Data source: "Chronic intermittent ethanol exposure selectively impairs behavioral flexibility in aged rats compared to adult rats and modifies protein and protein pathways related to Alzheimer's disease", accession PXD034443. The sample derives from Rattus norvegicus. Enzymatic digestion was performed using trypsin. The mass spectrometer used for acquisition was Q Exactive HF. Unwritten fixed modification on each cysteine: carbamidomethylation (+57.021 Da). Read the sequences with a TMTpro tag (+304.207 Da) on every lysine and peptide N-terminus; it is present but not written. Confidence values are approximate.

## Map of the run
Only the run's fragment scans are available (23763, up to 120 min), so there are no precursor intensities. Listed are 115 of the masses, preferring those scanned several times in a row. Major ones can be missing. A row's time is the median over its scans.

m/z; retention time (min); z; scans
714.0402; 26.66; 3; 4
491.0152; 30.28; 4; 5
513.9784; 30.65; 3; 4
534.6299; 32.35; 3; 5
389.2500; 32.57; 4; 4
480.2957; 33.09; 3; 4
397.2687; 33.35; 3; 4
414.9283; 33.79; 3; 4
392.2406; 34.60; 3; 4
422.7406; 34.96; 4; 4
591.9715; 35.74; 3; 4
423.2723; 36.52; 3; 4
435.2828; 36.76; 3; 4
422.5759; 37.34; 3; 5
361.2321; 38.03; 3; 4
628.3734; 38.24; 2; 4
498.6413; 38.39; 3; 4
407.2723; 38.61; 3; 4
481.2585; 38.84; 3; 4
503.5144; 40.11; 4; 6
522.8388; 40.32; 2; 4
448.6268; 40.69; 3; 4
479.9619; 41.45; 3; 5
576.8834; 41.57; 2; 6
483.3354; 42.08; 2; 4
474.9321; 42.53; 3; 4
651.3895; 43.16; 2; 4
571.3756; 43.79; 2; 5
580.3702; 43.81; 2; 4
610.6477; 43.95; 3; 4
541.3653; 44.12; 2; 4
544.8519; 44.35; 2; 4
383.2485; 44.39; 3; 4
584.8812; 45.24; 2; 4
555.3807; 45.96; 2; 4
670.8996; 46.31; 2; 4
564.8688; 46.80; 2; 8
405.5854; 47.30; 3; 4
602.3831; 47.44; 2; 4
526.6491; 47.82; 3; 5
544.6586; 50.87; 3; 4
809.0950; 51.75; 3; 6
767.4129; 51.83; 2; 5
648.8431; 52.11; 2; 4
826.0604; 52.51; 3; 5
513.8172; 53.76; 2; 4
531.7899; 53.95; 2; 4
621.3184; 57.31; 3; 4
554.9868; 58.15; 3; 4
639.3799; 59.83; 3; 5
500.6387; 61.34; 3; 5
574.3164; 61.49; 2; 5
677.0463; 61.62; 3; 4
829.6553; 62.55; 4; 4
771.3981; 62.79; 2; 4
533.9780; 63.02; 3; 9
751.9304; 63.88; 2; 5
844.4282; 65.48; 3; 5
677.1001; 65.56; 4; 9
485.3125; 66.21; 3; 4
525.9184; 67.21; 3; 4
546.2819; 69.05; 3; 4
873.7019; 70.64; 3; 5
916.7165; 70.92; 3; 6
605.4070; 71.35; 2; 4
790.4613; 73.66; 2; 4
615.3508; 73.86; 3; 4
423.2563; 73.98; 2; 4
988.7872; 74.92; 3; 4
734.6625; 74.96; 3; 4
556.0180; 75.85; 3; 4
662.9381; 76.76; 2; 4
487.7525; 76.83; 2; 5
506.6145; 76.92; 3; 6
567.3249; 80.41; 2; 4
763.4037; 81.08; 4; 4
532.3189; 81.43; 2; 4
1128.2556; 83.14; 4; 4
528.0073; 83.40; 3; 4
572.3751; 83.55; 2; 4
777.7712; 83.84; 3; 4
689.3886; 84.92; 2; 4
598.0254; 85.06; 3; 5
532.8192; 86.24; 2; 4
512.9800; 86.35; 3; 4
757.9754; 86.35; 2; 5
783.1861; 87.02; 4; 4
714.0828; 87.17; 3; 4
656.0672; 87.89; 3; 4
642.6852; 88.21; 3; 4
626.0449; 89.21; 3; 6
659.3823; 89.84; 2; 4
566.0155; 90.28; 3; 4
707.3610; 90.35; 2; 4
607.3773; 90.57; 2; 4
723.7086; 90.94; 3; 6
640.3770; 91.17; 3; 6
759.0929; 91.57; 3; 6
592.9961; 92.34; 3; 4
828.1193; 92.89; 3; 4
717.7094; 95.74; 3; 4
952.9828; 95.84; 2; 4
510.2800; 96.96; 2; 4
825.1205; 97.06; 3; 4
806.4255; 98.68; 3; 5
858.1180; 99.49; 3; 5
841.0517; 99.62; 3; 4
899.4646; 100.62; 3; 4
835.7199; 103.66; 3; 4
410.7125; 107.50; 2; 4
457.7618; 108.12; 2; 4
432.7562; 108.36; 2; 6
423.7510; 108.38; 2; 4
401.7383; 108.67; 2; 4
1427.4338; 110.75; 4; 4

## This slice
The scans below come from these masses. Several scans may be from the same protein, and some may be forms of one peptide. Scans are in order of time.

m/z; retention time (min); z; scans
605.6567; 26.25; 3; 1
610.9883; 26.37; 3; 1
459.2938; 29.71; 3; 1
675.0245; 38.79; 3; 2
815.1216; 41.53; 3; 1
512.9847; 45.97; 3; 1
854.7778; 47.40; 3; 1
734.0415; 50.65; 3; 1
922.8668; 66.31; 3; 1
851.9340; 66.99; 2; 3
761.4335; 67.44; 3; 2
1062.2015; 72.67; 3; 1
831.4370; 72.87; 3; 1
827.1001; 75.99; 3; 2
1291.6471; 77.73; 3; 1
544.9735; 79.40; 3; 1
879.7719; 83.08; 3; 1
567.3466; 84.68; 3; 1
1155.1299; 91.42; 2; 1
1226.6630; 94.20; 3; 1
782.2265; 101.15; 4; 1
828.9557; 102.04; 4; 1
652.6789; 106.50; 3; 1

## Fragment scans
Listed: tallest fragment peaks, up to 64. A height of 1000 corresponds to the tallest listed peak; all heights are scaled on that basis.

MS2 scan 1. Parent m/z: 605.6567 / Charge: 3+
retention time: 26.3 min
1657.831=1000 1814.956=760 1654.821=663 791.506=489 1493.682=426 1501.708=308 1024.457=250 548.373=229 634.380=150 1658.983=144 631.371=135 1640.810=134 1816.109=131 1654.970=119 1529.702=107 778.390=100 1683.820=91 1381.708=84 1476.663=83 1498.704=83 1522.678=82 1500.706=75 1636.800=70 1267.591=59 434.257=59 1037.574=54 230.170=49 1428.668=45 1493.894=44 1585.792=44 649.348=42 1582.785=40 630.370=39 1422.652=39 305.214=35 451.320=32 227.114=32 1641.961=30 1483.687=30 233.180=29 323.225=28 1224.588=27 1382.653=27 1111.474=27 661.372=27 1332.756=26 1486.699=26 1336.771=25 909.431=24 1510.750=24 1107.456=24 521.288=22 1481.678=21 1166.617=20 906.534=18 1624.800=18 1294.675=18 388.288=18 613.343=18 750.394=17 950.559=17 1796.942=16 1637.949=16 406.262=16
Possible identities:
  ESQEMDSRPK, probability 0.99
Source protein: Adaptin ear-binding coat-associated protein 1 (Necap1, P69682)
Interpreted peaks: 451.320 [y1] | 548.373 [y2] | 791.506 [y4] | 906.534 [y5] | 1037.574 [y6] | 1166.617 [y7] | 1294.675 [y8] | 1381.708 [y9] | 434.257 [b1] | 521.288 [b2] | 649.348 [b3] | 778.390 [b4] | 909.431 [b5] | 1024.457 [b6] | 1267.591 [b8] | 406.262 [a1] | 750.394 [a4] | 1814.956 [p] | 305.214 [tag ion]

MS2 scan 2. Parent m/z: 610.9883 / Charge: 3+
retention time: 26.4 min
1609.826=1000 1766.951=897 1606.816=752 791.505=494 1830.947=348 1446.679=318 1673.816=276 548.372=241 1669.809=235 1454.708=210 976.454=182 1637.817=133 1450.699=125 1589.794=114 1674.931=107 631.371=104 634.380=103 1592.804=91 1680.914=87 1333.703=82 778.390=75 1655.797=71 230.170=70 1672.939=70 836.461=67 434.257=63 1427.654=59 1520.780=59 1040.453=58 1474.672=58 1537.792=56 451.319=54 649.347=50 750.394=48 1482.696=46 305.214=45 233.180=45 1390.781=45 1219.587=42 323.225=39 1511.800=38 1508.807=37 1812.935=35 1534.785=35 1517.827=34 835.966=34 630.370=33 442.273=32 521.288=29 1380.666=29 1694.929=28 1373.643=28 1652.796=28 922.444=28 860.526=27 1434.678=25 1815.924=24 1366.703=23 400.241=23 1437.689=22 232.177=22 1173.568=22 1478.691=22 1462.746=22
Relative to scan 1, this peptide measures about 15.99 Da heavier. The peaks in common include that scan's b1, b2, b3, b4, y1, y2 and y4. Moved by the same mass: scan 1's b6 to 1040.453.
Possible identities:
  ESQEM[Oxidation]DSRPK, probability 0.90
Source protein: Adaptin ear-binding coat-associated protein 1 (Necap1, P69682)
Interpreted peaks: 451.319 [y1] | 548.372 [y2] | 791.505 [y4] | 434.257 [b1] | 521.288 [b2] | 649.347 [b3] | 778.390 [b4] | 1040.453 [b6] | 1333.703 [y9-CH4SO] | 976.454 [b6-CH4SO] | 1219.587 [b8-CH4SO] | 750.394 [a4] | 1830.947 [p] | 305.214 [tag ion]

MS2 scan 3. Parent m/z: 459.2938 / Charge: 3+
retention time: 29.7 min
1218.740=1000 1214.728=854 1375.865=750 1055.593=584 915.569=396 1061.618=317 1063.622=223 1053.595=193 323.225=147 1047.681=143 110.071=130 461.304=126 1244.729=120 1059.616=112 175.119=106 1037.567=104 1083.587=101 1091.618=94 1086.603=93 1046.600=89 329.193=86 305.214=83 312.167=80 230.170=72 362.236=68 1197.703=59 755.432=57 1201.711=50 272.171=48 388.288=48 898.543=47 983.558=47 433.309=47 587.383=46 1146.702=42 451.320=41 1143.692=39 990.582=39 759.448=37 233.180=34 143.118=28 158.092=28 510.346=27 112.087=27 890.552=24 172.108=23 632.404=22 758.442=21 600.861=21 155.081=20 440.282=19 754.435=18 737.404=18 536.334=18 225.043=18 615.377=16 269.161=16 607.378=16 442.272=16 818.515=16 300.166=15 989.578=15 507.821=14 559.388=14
Possible identities:
  GVPGKPGR, probability 0.99
Source protein: Putative glutathione-specific gamma-glutamylcyclotransferase 2 (Chac2, Q641Z5)
Interpreted peaks: 175.119 [y1] | 329.193 [y3] | 818.515 [y5] | 915.569 [y6] | 507.821 [y7²⁺] | 362.236 [b1] | 461.304 [b2] | 615.377 [b4] | 1047.681 [b5] | 158.092 [y1-NH3] | 312.167 [y3-NH3] | 898.543 [y6-NH3] | 433.309 [a2] | 587.383 [a4] | 1375.865 [p] | 112.087 [Imm-R-NH3] | 305.214 [tag ion]

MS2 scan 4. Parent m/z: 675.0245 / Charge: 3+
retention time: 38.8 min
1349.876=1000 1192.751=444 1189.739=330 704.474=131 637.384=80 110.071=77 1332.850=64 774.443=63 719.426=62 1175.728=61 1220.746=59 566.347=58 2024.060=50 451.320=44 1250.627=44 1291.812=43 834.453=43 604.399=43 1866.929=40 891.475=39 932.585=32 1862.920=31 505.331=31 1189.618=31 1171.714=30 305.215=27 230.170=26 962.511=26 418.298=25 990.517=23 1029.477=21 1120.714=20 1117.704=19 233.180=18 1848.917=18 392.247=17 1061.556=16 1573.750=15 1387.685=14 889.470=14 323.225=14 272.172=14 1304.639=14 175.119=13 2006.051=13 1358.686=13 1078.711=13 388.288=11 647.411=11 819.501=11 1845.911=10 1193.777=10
Possible identities:
  SLVDN[Deamidated]GAATDHADK, probability 0.99
Source protein: Protein TANC2 (Tanc2, F1LTE0)
Interpreted peaks: 451.320 [y1] | 566.347 [y2] | 637.384 [y3] | 774.443 [y4] | 889.470 [y5] | 990.517 [y6] | 1061.556 [y7] | 1189.618 [y9] | 1304.639 [y10] | 392.247 [b1] | 505.331 [b2] | 604.399 [b3] | 719.426 [b4] | 834.453 [b5] | 891.475 [b6] | 962.511 [b7] | 110.071 [Imm-H] | 305.215 [tag ion]

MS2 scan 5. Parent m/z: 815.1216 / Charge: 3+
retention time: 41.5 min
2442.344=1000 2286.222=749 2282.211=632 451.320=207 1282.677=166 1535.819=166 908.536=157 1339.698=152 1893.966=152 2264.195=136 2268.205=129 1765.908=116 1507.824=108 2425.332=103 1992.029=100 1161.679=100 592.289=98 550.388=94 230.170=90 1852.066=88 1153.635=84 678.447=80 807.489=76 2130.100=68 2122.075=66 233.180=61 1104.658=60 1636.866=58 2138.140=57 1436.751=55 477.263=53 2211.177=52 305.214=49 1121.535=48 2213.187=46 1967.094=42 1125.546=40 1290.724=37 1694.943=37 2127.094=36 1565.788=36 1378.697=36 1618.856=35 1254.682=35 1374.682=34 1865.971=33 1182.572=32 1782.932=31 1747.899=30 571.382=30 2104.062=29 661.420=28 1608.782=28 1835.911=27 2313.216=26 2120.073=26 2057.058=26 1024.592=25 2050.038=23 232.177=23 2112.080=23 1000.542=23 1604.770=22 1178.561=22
Possible identities:
  GDDKEEGPVTEQVK, probability 0.99
Source protein: Ataxin 2-like (Atxn2l, A0A0G2JYE0)
Interpreted peaks: 451.320 [y1] | 550.388 [y2] | 678.447 [y3] | 807.489 [y4] | 908.536 [y5] | 1104.658 [y7] | 1161.679 [y8] | 1290.724 [y9] | 1852.066 [y11] | 1967.094 [y12] | 477.263 [b2] | 592.289 [b3] | 1024.592 [b4] | 1153.635 [b5] | 1282.677 [b6] | 1339.698 [b7] | 1436.751 [b8] | 1535.819 [b9] | 1636.866 [b10] | 1765.908 [b11] | 1893.966 [b12] | 661.420 [y3-NH3] | 1618.856 [b10-H2O] | 1747.899 [b11-H2O] | 1254.682 [a6] | 1507.824 [a9] | 1865.971 [a12] | 305.214 [tag ion]

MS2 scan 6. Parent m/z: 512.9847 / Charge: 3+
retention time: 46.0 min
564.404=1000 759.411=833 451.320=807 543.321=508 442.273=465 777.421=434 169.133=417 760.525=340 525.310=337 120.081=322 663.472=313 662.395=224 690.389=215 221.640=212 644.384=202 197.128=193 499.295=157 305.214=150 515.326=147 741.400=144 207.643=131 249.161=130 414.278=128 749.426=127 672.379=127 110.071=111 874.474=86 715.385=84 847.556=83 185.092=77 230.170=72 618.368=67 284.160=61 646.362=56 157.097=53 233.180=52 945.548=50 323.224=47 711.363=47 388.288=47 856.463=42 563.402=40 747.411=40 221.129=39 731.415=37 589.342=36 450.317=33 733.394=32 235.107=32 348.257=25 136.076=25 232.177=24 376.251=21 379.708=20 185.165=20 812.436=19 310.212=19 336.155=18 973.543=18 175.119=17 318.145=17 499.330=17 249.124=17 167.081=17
Possible identities:
  HTFSPVIK, probability 0.99
Source protein: Rho guanine nucleotide exchange factor 12 (Arhgef12, Q5BMA6)
Interpreted peaks: 451.320 [y1] | 564.404 [y2] | 663.472 [y3] | 760.525 [y4] | 847.556 [y5] | 442.273 [b1] | 221.640 [b1²⁺] | 543.321 [b2] | 690.389 [b3] | 777.421 [b4] | 874.474 [b5] | 973.543 [b6] | 525.310 [b2-H2O] | 672.379 [b3-H2O] | 759.411 [b4-H2O] | 856.463 [b5-H2O] | 414.278 [a1] | 515.326 [a2] | 662.395 [a3] | 749.426 [a4] | 945.548 [a6] | 157.097 [internal SP-CO] | 167.081 [internal SP-H2O] | 169.133 [internal PV-CO] | 185.092 [internal SP] | 197.128 [internal PV] | 221.129 [internal TF-CO] | 235.107 [internal FS] | 249.124 [internal TF] | 284.160 [internal SPV] | 310.212 [internal PVI] | 318.145 [internal TFS-H2O] | 336.155 [internal TFS] | 110.071 [Imm-H] | 120.081 [Imm-F] | 305.214 [tag ion]

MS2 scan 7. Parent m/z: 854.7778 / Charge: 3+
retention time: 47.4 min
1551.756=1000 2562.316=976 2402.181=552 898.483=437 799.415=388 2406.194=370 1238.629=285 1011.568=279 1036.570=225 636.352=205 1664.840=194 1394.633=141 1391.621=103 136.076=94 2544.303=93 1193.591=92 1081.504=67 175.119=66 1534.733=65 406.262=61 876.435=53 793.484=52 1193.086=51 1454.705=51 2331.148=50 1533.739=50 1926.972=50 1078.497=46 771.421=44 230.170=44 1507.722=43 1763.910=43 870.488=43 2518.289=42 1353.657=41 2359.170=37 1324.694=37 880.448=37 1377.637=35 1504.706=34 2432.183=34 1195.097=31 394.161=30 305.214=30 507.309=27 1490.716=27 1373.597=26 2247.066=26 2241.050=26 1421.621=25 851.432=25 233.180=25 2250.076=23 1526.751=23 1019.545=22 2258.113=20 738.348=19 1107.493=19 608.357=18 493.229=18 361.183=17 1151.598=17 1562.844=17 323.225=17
Possible identities:
  TTEYVIPTDSDNEKGER, probability 0.99
Source protein: Phosphatidylinositol-3,4,5-trisphosphate-dependent Rac exchange factor 2 (Prex2, A0ABK0L6V7)
Interpreted peaks: 175.119 [y1] | 361.183 [y3] | 793.484 [y4] | 1036.570 [y6] | 1151.598 [y7] | 1238.629 [y8] | 1353.657 [y9] | 1454.705 [y10] | 1551.756 [y11] | 1664.840 [y12] | 1763.910 [y13] | 1926.972 [y14] | 406.262 [b1] | 507.309 [b2] | 636.352 [b3] | 799.415 [b4] | 898.483 [b5] | 1011.568 [b6] | 1324.694 [b9] | 1526.751 [b11] | 1019.545 [y6-NH3] | 1533.739 [y11-H2O] | 1534.733 [y11-NH3] | 608.357 [a3] | 771.421 [a4] | 870.488 [a5] | 2562.316 [p] | 394.161 [internal TEY] | 493.229 [internal TEYV] | 136.076 [Imm-Y] | 305.214 [tag ion]

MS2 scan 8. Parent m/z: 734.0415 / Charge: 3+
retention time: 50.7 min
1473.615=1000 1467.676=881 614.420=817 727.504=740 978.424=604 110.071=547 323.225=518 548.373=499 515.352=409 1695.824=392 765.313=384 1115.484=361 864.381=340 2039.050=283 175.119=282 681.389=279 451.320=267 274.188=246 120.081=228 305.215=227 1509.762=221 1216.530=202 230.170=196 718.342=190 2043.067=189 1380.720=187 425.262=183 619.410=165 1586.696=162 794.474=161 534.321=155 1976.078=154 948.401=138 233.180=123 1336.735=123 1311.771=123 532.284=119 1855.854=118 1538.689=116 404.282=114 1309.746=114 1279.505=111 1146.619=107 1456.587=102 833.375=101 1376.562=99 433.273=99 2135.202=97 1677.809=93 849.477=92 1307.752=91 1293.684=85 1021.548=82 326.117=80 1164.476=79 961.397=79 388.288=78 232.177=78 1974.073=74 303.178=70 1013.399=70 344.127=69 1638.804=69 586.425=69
Possible identities:
  PLVLPCTHNVCQACAR, probability 0.99
Source protein: Tripartite motif-containing protein 46 (Trim46, A0A0G2JXN2)
Interpreted peaks: 175.119 [y1] | 765.313 [y6] | 864.381 [y7] | 978.424 [y8] | 1115.484 [y9] | 1216.530 [y10] | 1376.562 [y11] | 1473.615 [y12] | 1586.696 [y13] | 515.352 [b2] | 614.420 [b3] | 727.504 [b4] | 1336.735 [b9] | 961.397 [y8-NH3] | 1456.587 [y12-NH3] | 586.425 [a3] | 110.071 [Imm-H] | 305.215 [tag ion]

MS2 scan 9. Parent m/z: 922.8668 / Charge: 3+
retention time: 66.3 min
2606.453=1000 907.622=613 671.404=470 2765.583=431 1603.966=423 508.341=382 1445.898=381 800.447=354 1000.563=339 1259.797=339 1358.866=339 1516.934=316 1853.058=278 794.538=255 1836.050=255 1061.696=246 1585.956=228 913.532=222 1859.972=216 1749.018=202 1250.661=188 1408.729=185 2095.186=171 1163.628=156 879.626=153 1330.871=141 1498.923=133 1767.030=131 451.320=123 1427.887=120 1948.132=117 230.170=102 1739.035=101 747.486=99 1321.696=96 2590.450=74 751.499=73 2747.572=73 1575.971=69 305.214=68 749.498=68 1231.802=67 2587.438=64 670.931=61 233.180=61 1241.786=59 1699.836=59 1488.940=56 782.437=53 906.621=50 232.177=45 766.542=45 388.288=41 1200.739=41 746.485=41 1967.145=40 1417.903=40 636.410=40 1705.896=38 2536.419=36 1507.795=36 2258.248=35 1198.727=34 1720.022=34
Possible identities:
  GKLPGPTVSASYSLEYGK, probability 0.99
Source protein: Adenine phosphoribosyltransferase (Aprt, P36972)
Interpreted peaks: 451.320 [y1] | 508.341 [y2] | 671.404 [y3] | 800.447 [y4] | 913.532 [y5] | 1000.563 [y6] | 1163.628 [y7] | 1250.661 [y8] | 1321.696 [y9] | 1408.729 [y10] | 1507.795 [y11] | 1705.896 [y13] | 1859.972 [y15] | 794.538 [b2] | 907.622 [b3] | 1061.696 [b5] | 1259.797 [b7] | 1358.866 [b8] | 1445.898 [b9] | 1516.934 [b10] | 1603.966 [b11] | 1767.030 [b12] | 1967.145 [b14] | 782.437 [y4-H2O] | 1241.786 [b7-H2O] | 670.931 [b8-H2O²⁺] | 1427.887 [b9-H2O] | 1498.923 [b10-H2O] | 1585.956 [b11-H2O] | 1749.018 [b12-H2O] | 1836.050 [b13-H2O] | 766.542 [a2] | 879.626 [a3] | 1231.802 [a7] | 1330.871 [a8] | 1417.903 [a9] | 1488.940 [a10] | 1575.971 [a11] | 1739.035 [a12] | 305.214 [tag ion]

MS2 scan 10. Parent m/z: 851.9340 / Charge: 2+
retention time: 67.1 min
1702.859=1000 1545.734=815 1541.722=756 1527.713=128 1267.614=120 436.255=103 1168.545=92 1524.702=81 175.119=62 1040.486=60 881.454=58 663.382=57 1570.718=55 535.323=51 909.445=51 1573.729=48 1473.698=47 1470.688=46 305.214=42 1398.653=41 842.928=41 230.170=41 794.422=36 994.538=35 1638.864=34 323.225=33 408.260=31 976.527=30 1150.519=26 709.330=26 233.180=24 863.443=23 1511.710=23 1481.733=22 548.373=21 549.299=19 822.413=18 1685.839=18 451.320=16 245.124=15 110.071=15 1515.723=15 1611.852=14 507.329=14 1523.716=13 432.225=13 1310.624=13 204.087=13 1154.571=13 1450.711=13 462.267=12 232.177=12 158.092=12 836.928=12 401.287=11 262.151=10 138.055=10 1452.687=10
Possible identities:
  MVQMSICSSLSR, probability 0.99
Source protein: 3'(2'),5'-bisphosphate nucleotidase 1 (Bpnt1, Q9Z1N4)
Interpreted peaks: 175.119 [y1] | 262.151 [y2] | 462.267 [y4] | 549.299 [y5] | 709.330 [y6] | 822.413 [y7] | 909.445 [y8] | 1040.486 [y9] | 1168.545 [y10] | 1267.614 [y11] | 436.255 [b1] | 535.323 [b2] | 663.382 [b3] | 794.422 [b4] | 881.454 [b5] | 994.538 [b6] | 1154.571 [b7] | 158.092 [y1-NH3] | 245.124 [y2-NH3] | 863.443 [b5-H2O] | 976.527 [b6-H2O] | 1310.624 [b9-H2O] | 1511.710 [b11-NH3] | 408.260 [a1] | 507.329 [a2] | 842.928 [p-H2O²⁺] | 1702.859 [p] | 305.214 [tag ion]

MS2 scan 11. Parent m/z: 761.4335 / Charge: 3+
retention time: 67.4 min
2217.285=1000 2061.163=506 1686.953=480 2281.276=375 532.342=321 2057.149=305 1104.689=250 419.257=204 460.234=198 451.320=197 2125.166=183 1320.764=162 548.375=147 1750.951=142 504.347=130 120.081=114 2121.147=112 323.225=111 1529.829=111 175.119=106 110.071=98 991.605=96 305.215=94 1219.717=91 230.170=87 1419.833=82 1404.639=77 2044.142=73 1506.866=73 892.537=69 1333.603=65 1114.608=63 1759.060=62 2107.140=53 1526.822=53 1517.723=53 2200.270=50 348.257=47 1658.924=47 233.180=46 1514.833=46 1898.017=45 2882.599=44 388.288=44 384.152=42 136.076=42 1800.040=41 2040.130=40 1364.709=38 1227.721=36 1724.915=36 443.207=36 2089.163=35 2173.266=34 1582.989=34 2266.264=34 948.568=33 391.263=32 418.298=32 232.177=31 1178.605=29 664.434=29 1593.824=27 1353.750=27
Possible identities:
  NIPM[Oxidation]SVTDIVKPGMR, probability 0.99
Source protein: DnaJ (Hsp40) homolog, subfamily B, member 4 (Dnajb4, A0A9K3Y755)
Interpreted peaks: 175.119 [y1] | 460.234 [y4] | 892.537 [y5] | 991.605 [y6] | 1104.689 [y7] | 1219.717 [y8] | 1320.764 [y9] | 1419.833 [y10] | 1506.866 [y11] | 1750.951 [y13] | 419.257 [b1] | 532.342 [b2] | 1178.605 [b8] | 443.207 [y4-NH3] | 1686.953 [y13-CH4SO] | 1800.040 [y14-CH4SO] | 1114.608 [b8-CH4SO] | 1759.060 [b11-CH4SO] | 391.263 [a1] | 504.347 [a2] | 305.215 [tag ion]

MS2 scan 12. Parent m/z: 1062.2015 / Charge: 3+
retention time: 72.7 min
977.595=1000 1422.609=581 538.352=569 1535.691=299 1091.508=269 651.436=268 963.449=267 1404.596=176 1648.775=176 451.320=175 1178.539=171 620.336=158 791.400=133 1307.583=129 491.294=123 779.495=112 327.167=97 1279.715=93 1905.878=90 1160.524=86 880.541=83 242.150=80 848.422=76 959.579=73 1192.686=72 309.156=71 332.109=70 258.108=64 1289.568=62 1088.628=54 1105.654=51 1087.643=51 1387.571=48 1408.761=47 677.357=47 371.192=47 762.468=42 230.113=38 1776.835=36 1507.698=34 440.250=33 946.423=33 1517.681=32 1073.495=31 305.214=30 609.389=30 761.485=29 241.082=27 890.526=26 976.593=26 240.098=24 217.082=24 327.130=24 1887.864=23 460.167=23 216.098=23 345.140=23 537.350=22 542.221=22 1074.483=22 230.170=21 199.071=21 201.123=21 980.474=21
Possible identities:
  WEGNGDQSEDILQESSQPTQISK, probability 0.99
Source protein: SPARC-like protein 1 (Sparcl1, P24054)
Interpreted peaks: 451.320 [y1] | 538.352 [y2] | 651.436 [y3] | 779.495 [y4] | 880.541 [y5] | 977.595 [y6] | 1105.654 [y7] | 1192.686 [y8] | 1279.715 [y9] | 1408.761 [y10] | 491.294 [b1] | 620.336 [b2] | 677.357 [b3] | 791.400 [b4] | 848.422 [b5] | 963.449 [b6] | 1091.508 [b7] | 1178.539 [b8] | 1307.583 [b9] | 1422.609 [b10] | 1535.691 [b11] | 1648.775 [b12] | 1776.835 [b13] | 1905.878 [b14] | 761.485 [y4-H2O] | 762.468 [y4-NH3] | 959.579 [y6-H2O] | 1087.643 [y7-H2O] | 1088.628 [y7-NH3] | 946.423 [b6-NH3] | 1073.495 [b7-H2O] | 1074.483 [b7-NH3] | 1160.524 [b8-H2O] | 1289.568 [b9-H2O] | 1404.596 [b10-H2O] | 1517.681 [b11-H2O] | 1887.864 [b14-H2O] | 1507.698 [a11] | 199.071 [internal SE-H2O] | 201.123 [internal IS] | 216.098 [internal QS] | 217.082 [internal SE] | 230.113 [internal TQ] | 240.098 [internal QE-H2O] | 242.150 [internal LQ] | 258.108 [internal QE] | 309.156 [internal QPT-H2O] | 327.130 [internal QSE-H2O] | 327.167 [internal QPT] | 332.109 [internal SED] | 345.140 [internal QSE] | 371.192 [internal LQE] | 440.250 [internal PTQI] | 460.167 [internal DQSE] | 305.214 [tag ion]

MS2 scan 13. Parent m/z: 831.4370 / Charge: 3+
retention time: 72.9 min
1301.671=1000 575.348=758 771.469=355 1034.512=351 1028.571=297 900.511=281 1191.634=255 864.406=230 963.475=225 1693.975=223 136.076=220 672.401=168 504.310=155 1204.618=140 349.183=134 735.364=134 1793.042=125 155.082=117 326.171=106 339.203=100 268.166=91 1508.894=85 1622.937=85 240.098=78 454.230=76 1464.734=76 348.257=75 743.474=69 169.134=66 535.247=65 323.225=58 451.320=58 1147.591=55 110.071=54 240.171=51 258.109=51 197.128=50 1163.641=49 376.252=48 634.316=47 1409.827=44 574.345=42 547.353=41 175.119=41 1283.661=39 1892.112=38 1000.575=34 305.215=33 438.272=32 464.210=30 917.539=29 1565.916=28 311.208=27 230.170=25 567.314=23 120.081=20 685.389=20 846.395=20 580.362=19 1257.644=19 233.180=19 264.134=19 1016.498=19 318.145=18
Possible identities:
  AQAPVEQYPGIAVETVADSSR, probability 0.99
Source protein: Adaptin ear-binding coat-associated protein 1 (Necap1, P69682)
Interpreted peaks: 175.119 [y1] | 349.183 [y3] | 464.210 [y4] | 535.247 [y5] | 634.316 [y6] | 735.364 [y7] | 864.406 [y8] | 963.475 [y9] | 1034.512 [y10] | 1147.591 [y11] | 1204.618 [y12] | 1301.671 [y13] | 1464.734 [y14] | 376.252 [b1] | 504.310 [b2] | 575.348 [b3] | 672.401 [b4] | 771.469 [b5] | 900.511 [b6] | 1028.571 [b7] | 1191.634 [b8] | 846.395 [y8-H2O] | 1016.498 [y10-H2O] | 1283.661 [y13-H2O] | 348.257 [a1] | 547.353 [a3] | 743.474 [a5] | 1000.575 [a7] | 1163.641 [a8] | 155.082 [internal PG] | 169.134 [internal PV-CO] | 197.128 [internal PV] | 240.098 [internal EQ-H2O] | 258.109 [internal EQ] | 268.166 [internal APV] | 318.145 [internal YPG] | 326.171 [internal PVE] | 339.203 [internal PGIA] | 438.272 [internal PGIAV] | 454.230 [internal PVEQ] | 567.314 [internal PGIAVE] | 136.076 [Imm-Y] | 305.215 [tag ion]

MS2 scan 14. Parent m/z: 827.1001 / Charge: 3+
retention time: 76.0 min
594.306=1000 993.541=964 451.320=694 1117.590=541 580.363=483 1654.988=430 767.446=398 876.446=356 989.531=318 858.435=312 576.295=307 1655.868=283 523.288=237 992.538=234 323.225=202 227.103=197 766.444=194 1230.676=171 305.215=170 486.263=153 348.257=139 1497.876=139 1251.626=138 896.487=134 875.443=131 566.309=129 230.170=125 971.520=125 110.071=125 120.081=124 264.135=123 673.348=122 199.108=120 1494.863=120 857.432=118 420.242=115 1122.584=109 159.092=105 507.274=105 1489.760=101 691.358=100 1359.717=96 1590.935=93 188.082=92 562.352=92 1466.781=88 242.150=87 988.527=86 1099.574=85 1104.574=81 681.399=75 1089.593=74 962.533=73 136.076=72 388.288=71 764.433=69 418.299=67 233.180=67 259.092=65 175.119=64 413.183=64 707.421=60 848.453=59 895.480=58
Possible identities:
  DSSPPSLQIEEPEWEK, probability 0.99
Source protein: Protein FAM234B (Fam234b, D3ZWJ9)
Interpreted peaks: 451.320 [y1] | 580.363 [y2] | 766.444 [y3] | 895.480 [y4] | 992.538 [y5] | 420.242 [b1] | 507.274 [b2] | 594.306 [b3] | 691.358 [b4] | 875.443 [b6] | 988.527 [b7] | 562.352 [y2-H2O] | 576.295 [b3-H2O] | 673.348 [b4-H2O] | 857.432 [b6-H2O] | 566.309 [a3] | 413.183 [internal PEW] | 523.288 [internal PPSLQ] | 159.092 [Imm-W] | 305.215 [tag ion]

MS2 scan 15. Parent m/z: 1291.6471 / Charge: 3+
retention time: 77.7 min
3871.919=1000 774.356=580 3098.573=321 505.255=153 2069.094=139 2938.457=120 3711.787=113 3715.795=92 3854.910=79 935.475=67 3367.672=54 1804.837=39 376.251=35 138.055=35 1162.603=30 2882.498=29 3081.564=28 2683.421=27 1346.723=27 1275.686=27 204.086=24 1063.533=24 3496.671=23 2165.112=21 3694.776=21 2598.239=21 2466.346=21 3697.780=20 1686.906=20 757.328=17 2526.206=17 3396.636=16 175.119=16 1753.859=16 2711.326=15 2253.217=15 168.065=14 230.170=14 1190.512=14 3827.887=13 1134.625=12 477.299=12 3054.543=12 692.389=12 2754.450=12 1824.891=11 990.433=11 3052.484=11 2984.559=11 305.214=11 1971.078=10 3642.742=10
Possible identities:
  ATGSAQDGAVIAPSRPLGDALTLSEAETDPGDGLCR, probability 0.99
Source protein: Rho guanine nucleotide exchange factor 12 (Arhgef12, Q5BMA6)
Interpreted peaks: 175.119 [y1] | 505.255 [y4] | 774.356 [y7] | 990.433 [y9] | 1190.512 [y11] | 1804.837 [y17] | 2598.239 [y25] | 2711.326 [y26] | 2938.457 [y29] | 3396.636 [y34] | 376.251 [b1] | 477.299 [b2] | 692.389 [b5] | 935.475 [b7] | 1063.533 [b9] | 1162.603 [b10] | 1275.686 [b11] | 1346.723 [b12] | 1686.906 [b15] | 2069.094 [b19] | 2253.217 [b21] | 2683.421 [b25] | 2754.450 [b26] | 2984.559 [b28] | 757.328 [y7-NH3] | 3081.564 [b29-H2O] | 305.214 [tag ion]

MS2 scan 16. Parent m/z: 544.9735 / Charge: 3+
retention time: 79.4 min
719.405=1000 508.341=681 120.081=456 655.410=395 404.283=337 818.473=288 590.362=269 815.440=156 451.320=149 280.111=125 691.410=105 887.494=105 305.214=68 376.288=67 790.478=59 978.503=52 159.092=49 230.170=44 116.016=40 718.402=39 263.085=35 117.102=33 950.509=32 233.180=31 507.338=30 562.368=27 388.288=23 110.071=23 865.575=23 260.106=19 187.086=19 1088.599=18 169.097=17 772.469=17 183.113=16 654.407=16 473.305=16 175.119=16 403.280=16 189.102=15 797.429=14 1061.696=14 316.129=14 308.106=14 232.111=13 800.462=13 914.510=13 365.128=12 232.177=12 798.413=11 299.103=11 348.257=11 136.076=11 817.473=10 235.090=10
Possible identities:
  VWEVCFGK, probability 0.99
Source protein: Transducin beta-like protein 2 (Tbl2, A6J0E6)
Interpreted peaks: 451.320 [y1] | 508.341 [y2] | 655.410 [y3] | 815.440 [y4] | 914.510 [y5] | 404.283 [b1] | 590.362 [b2] | 719.405 [b3] | 818.473 [b4] | 978.503 [b5] | 797.429 [y4-H2O] | 798.413 [y4-NH3] | 800.462 [b4-H2O] | 376.288 [a1] | 562.368 [a2] | 691.410 [a3] | 790.478 [a4] | 950.509 [a5] | 232.111 [internal VC-CO] | 260.106 [internal VC] | 280.111 [internal CF-CO] | 308.106 [internal CF] | 316.129 [internal WE] | 365.128 [internal CFG] | 120.081 [Imm-F] | 159.092 [Imm-W] | 305.214 [tag ion]

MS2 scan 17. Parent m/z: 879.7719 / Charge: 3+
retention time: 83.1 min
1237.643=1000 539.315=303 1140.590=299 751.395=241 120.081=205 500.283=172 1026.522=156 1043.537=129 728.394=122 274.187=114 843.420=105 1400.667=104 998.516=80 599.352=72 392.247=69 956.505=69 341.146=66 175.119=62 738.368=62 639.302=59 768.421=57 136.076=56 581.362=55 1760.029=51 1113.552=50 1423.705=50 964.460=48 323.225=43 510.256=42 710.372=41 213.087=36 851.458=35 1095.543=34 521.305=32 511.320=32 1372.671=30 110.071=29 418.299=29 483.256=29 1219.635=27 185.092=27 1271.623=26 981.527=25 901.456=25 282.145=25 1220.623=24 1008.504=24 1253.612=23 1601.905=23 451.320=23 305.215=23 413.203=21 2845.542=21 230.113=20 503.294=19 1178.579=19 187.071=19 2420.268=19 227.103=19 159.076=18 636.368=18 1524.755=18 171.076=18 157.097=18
Possible identities:
  SFPDQFSTGEPPSLDEVPEVR, probability 0.99
Source protein: Carboxypeptidase D (Cpd, Q9JHW1)
Interpreted peaks: 175.119 [y1] | 274.187 [y2] | 500.283 [y4] | 599.352 [y5] | 728.394 [y6] | 843.420 [y7] | 956.505 [y8] | 1043.537 [y9] | 1140.590 [y10] | 1237.643 [y11] | 1423.705 [y13] | 1524.755 [y14] | 392.247 [b1] | 539.315 [b2] | 636.368 [b3] | 751.395 [b4] | 1026.522 [b6] | 1113.552 [b7] | 1271.623 [b9] | 1400.667 [b10] | 483.256 [y4-NH3] | 1219.635 [y11-H2O] | 1220.623 [y11-NH3] | 521.305 [b2-H2O] | 1008.504 [b6-H2O] | 1095.543 [b7-H2O] | 1253.612 [b9-H2O] | 511.320 [a2] | 1372.671 [a10] | 157.097 [internal PS-CO] | 159.076 [internal TG] | 185.092 [internal PS] | 187.071 [internal GE] | 213.087 [internal PD] | 227.103 [internal EP] | 282.145 [internal PPS] | 341.146 [internal PDQ] | 413.203 [internal PSLD] | 510.256 [internal PPSLD] | 639.302 [internal PPSLDE] | 120.081 [Imm-F] | 305.215 [tag ion]

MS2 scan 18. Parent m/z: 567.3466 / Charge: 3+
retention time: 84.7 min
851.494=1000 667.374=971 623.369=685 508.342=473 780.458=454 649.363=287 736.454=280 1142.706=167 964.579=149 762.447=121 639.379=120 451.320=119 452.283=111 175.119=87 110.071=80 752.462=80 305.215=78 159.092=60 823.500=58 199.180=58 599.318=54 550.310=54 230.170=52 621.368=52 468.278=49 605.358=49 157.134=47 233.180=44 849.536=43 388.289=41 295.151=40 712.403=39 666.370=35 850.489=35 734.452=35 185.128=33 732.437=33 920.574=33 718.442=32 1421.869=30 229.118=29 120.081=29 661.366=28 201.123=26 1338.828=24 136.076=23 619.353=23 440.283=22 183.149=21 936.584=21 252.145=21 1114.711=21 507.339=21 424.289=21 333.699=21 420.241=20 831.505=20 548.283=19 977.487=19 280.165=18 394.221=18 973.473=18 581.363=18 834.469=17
Possible identities:
  FNTLAIIDGK, probability 0.99
Source protein: Phosphatidylinositol-3,4,5-trisphosphate-dependent Rac exchange factor 2 (Prex2, A0ABK0L6V7)
Interpreted peaks: 451.320 [y1] | 508.342 [y2] | 623.369 [y3] | 736.454 [y4] | 849.536 [y5] | 920.574 [y6] | 452.283 [b1] | 667.374 [b3] | 780.458 [b4] | 851.494 [b5] | 964.579 [b6] | 605.358 [y3-H2O] | 718.442 [y4-H2O] | 649.363 [b3-H2O] | 762.447 [b4-H2O] | 834.469 [b5-NH3] | 424.289 [a1] | 639.379 [a3] | 752.462 [a4] | 823.500 [a5] | 936.584 [a6] | 157.134 [internal LA-CO] | 185.128 [internal LA] | 201.123 [internal ID-CO] | 229.118 [internal ID] | 120.081 [Imm-F] | 305.215 [tag ion]

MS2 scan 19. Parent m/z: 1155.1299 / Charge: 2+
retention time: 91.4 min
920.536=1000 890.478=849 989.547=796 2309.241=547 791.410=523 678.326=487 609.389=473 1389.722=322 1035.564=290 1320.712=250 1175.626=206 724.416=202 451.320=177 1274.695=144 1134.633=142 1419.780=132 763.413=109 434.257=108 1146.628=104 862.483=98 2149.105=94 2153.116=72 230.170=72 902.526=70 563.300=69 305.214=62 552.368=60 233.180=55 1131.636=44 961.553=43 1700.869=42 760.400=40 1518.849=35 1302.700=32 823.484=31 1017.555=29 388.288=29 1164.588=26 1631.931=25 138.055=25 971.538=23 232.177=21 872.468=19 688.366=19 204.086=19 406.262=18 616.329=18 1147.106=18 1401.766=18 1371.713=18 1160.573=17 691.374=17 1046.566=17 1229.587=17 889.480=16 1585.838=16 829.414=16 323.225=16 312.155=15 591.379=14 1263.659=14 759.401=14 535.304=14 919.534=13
Possible identities:
  EEDLVVWVDPVDGTK, probability 0.99
Source protein: 3'(2'),5'-bisphosphate nucleotidase 1 (Bpnt1, Q9Z1N4)
Interpreted peaks: 451.320 [y1] | 552.368 [y2] | 609.389 [y3] | 724.416 [y4] | 823.484 [y5] | 920.536 [y6] | 1035.564 [y7] | 1134.633 [y8] | 1320.712 [y9] | 1419.780 [y10] | 1518.849 [y11] | 1631.931 [y12] | 434.257 [b1] | 563.300 [b2] | 678.326 [b3] | 791.410 [b4] | 890.478 [b5] | 989.547 [b6] | 1175.626 [b7] | 1274.695 [b8] | 1389.722 [b9] | 1585.838 [b11] | 1700.869 [b12] | 591.379 [y3-H2O] | 902.526 [y6-H2O] | 1017.555 [y7-H2O] | 1302.700 [y9-H2O] | 1401.766 [y10-H2O] | 872.468 [b5-H2O] | 971.538 [b6-H2O] | 1371.713 [b9-H2O] | 406.262 [a1] | 535.304 [a2] | 763.413 [a4] | 862.483 [a5] | 961.553 [a6] | 2309.241 [p] | 312.155 [internal VDP] | 305.214 [tag ion]

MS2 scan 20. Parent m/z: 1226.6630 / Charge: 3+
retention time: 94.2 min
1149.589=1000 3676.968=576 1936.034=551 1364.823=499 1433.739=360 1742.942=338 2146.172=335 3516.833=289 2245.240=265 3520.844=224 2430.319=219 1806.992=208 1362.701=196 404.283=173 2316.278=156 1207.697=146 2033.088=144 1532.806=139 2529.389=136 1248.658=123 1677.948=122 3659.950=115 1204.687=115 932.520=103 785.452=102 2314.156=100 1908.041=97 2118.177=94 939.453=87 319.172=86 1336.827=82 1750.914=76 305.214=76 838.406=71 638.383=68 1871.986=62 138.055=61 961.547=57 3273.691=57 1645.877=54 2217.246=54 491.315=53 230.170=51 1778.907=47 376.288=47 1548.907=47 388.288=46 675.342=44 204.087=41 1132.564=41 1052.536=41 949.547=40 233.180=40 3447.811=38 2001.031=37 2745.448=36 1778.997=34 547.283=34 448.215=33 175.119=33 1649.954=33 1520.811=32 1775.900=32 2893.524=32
Possible identities:
  VSFFFKPSEEEPLVANVPLTYQVEGSR, probability 0.99
Source protein: Phosphatidylinositol-3,4,5-trisphosphate-dependent Rac exchange factor 2 (Prex2, A0ABK0L6V7)
Interpreted peaks: 175.119 [y1] | 319.172 [y3] | 448.215 [y4] | 547.283 [y5] | 675.342 [y6] | 838.406 [y7] | 939.453 [y8] | 1052.536 [y9] | 1149.589 [y10] | 1248.658 [y11] | 1362.701 [y12] | 1433.739 [y13] | 1532.806 [y14] | 1645.877 [y15] | 1742.942 [y16] | 1871.986 [y17] | 2001.031 [y18] | 2314.156 [y21] | 2893.524 [y23] | 1520.811 [y24²⁺] | 404.283 [b1] | 491.315 [b2] | 638.383 [b3] | 785.452 [b4] | 932.520 [b5] | 1364.823 [b6] | 1548.907 [b8] | 1677.948 [b9] | 1806.992 [b10] | 1936.034 [b11] | 2033.088 [b12] | 2146.172 [b13] | 2245.240 [b14] | 2316.278 [b15] | 2430.319 [b16] | 2529.389 [b17] | 1132.564 [y10-NH3] | 376.288 [a1] | 1336.827 [a6] | 1649.954 [a9] | 1778.997 [a10] | 1908.041 [a11] | 2118.177 [a13] | 2217.246 [a14] | 305.214 [tag ion]

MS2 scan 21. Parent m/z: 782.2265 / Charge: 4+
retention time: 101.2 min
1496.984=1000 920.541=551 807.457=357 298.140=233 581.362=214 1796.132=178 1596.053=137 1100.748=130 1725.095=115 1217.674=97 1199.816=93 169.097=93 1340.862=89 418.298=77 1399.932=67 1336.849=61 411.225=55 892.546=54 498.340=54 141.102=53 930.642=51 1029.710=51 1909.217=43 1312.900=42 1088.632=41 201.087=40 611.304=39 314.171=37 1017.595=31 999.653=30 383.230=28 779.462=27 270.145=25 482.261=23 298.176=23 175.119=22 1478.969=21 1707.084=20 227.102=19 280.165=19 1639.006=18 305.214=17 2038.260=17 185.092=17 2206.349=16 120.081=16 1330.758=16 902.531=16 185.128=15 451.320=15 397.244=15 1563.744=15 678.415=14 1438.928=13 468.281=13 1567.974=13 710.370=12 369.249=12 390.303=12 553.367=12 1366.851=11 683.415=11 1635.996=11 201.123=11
Possible identities:
  LYPELPAEIAEVPSLVAVKPLLR, probability 0.99
Source protein: Ectopic P-granules 5 autophagy tethering factor (Epg5, A0A0G2JZ84)
Interpreted peaks: 175.119 [y1] | 498.340 [y4] | 930.642 [y5] | 1029.710 [y6] | 1100.748 [y7] | 1199.816 [y8] | 1312.900 [y9] | 1399.932 [y10] | 1496.984 [y11] | 1596.053 [y12] | 1725.095 [y13] | 1796.132 [y14] | 1909.217 [y15] | 2038.260 [y16] | 2206.349 [y18] | 418.298 [b1] | 581.362 [b2] | 678.415 [b3] | 807.457 [b4] | 920.541 [b5] | 1017.595 [b6] | 1088.632 [b7] | 1217.674 [b8] | 1330.758 [b9] | 1478.969 [y11-H2O] | 1707.084 [y13-H2O] | 902.531 [b5-H2O] | 390.303 [a1] | 553.367 [a2] | 779.462 [a4] | 892.546 [a5] | 141.102 [internal PA-CO] | 169.097 [internal PA] | 185.092 [internal PS] | 185.128 [internal IA] | 201.087 [internal AE] | 201.123 [internal SL] | 227.102 [internal PE] | 280.165 [internal PSL-H2O] | 298.140 [internal PAE] | 298.176 [internal PSL] | 314.171 [internal AEI] | 397.244 [internal VPSL] | 411.225 [internal ELPA] | 468.281 [internal PSLVA] | 482.261 [internal PAEIA] | 611.304 [internal PAEIAE] | 305.214 [tag ion]

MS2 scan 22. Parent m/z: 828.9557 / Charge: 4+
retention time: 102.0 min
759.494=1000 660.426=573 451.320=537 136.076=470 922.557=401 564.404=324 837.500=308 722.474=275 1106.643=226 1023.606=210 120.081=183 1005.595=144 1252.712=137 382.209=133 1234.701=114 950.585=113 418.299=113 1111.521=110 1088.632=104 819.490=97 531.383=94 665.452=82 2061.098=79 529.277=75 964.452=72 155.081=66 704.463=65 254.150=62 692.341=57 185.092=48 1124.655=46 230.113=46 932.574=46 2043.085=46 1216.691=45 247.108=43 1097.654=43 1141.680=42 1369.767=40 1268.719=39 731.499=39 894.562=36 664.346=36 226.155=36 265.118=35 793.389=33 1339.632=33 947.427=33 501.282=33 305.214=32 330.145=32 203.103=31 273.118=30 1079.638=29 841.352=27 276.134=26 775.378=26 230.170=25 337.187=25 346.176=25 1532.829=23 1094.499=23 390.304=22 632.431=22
Possible identities:
  ILEVYTTQPGVQFYTGNFLDGTLK, probability 0.99
Source protein: Galactose mutarotase (Galm, Q66HG4)
Interpreted peaks: 451.320 [y1] | 564.404 [y2] | 665.452 [y3] | 722.474 [y4] | 837.500 [y5] | 950.585 [y6] | 1097.654 [y7] | 1268.719 [y9] | 1369.767 [y10] | 1532.829 [y11] | 2061.098 [y16] | 418.299 [b1] | 531.383 [b2] | 660.426 [b3] | 759.494 [b4] | 922.557 [b5] | 1023.606 [b6] | 1124.655 [b7] | 1252.712 [b8] | 704.463 [y4-H2O] | 819.490 [y5-H2O] | 932.574 [y6-H2O] | 1079.638 [y7-H2O] | 2043.085 [y16-H2O] | 1005.595 [b6-H2O] | 1106.643 [b7-H2O] | 1234.701 [b8-H2O] | 390.304 [a1] | 632.431 [a3] | 731.499 [a4] | 894.562 [a5] | 155.081 [internal PG] | 185.092 [internal TT-H2O] | 203.103 [internal TT] | 230.113 [internal TQ] | 247.108 [internal YT-H2O] | 254.150 [internal PGV] | 265.118 [internal YT] | 273.118 [internal TGN] | 276.134 [internal QF] | 382.209 [internal QPGV] | 529.277 [internal PGVQF] | 692.341 [internal PGVQFY] | 120.081 [Imm-F] | 136.076 [Imm-Y] | 305.214 [tag ion]

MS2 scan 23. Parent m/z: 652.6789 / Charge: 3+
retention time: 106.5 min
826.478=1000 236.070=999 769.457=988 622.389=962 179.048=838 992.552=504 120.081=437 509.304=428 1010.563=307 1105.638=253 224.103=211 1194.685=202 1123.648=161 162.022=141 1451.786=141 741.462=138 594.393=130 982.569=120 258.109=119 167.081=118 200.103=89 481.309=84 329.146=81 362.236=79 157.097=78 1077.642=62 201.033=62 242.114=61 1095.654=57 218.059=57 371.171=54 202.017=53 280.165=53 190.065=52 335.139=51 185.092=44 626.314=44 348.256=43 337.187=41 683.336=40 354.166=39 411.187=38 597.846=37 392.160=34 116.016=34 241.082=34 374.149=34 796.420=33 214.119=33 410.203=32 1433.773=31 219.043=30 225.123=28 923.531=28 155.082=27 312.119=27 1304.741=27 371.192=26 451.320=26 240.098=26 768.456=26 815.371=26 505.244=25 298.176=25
Possible identities:
  GFLFGPSLAQELGVGC, probability 0.99
Source protein: Adenine phosphoribosyltransferase (Aprt, P36972)
Interpreted peaks: 179.048 [y1] | 236.070 [y2] | 335.139 [y3] | 392.160 [y4] | 505.244 [y5] | 362.236 [b1] | 509.304 [b2] | 622.389 [b3] | 769.457 [b4] | 826.478 [b5] | 923.531 [b6] | 1010.563 [b7] | 1123.648 [b8] | 1194.685 [b9] | 1451.786 [b11] | 218.059 [y2-H2O] | 374.149 [y4-H2O] | 815.371 [y8-H2O] | 992.552 [b7-H2O] | 1105.638 [b8-H2O] | 1304.741 [b10-H2O] | 1433.773 [b11-H2O] | 481.309 [a2] | 594.393 [a3] | 741.462 [a4] | 982.569 [a7] | 1095.654 [a8] | 155.082 [internal GP] | 157.097 [internal GV] | 167.081 [internal PS-H2O] | 185.092 [internal PS] | 200.103 [internal AQ] | 214.119 [internal GVG] | 224.103 [internal GPS-H2O] | 240.098 [internal QE-H2O] | 242.114 [internal GPS] | 258.109 [internal QE] | 280.165 [internal PSL-H2O] | 298.176 [internal PSL] | 329.146 [internal AQE] | 371.192 [internal QEL] | 626.314 [internal PSLAQE] | 120.081 [Imm-F]

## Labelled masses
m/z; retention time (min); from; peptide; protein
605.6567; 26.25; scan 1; ESQEMDSRPK; Necap1
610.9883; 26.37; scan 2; ESQEM[Oxidation]DSRPK; Necap1
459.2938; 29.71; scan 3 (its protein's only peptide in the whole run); GVPGKPGR; Chac2 (rests on one peptide)
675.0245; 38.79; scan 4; SLVDN[Deamidated]GAATDHADK; Tanc2
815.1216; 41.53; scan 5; GDDKEEGPVTEQVK; Atxn2l
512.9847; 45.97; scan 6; HTFSPVIK; Arhgef12
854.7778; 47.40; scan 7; TTEYVIPTDSDNEKGER; Prex2
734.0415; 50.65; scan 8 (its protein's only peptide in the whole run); PLVLPCTHNVCQACAR; Trim46 (rests on one peptide)
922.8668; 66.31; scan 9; GKLPGPTVSASYSLEYGK; Aprt
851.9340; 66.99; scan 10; MVQMSICSSLSR; Bpnt1
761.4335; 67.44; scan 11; NIPM[Oxidation]SVTDIVKPGMR; Dnajb4
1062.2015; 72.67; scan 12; WEGNGDQSEDILQESSQPTQISK; Sparcl1
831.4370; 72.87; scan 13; AQAPVEQYPGIAVETVADSSR; Necap1
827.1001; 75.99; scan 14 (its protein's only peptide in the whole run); DSSPPSLQIEEPEWEK; Fam234b (rests on one peptide)
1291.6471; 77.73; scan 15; ATGSAQDGAVIAPSRPLGDALTLSEAETDPGDGLCR; Arhgef12
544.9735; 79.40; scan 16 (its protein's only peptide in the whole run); VWEVCFGK; Tbl2 (rests on one peptide)
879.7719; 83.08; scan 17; SFPDQFSTGEPPSLDEVPEVR; Cpd
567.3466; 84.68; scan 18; FNTLAIIDGK; Prex2
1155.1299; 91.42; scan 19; EEDLVVWVDPVDGTK; Bpnt1
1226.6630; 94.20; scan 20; VSFFFKPSEEEPLVANVPLTYQVEGSR; Prex2
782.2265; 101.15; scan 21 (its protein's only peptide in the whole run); LYPELPAEIAEVPSLVAVKPLLR; Epg5 (rests on one peptide)
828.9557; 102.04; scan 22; ILEVYTTQPGVQFYTGNFLDGTLK; Galm
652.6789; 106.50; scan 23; GFLFGPSLAQELGVGC; Aprt

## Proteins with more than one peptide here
- Scans 1, 2 and 13: 2 peptides of Adaptin ear-binding coat-associated protein 1 (Necap1, P69682). These scans cover residues 70-90 and 139-148 of its 277 residues.
- Scans 6 and 15: 2 peptides of Rho guanine nucleotide exchange factor 12 (Arhgef12, Q5BMA6). These scans cover residues 256-291 and 1074-1081 of its 1546 residues.
- Scans 7, 18 and 20: 3 peptides of Phosphatidylinositol-3,4,5-trisphosphate-dependent Rac exchange factor 2 (Prex2, A0ABK0L6V7). These scans cover residues 787-796, 1056-1072 and 1340-1366 of its 1598 residues.
- Scans 9 and 23: 2 peptides of Adenine phosphoribosyltransferase (Aprt, P36972). These scans cover residues 68-83 and 90-107 of its 180 residues.
- Scans 10 and 19: 2 peptides of 3'(2'),5'-bisphosphate nucleotidase 1 (Bpnt1, Q9Z1N4). These scans cover residues 53-64 and 109-123 of its 308 residues.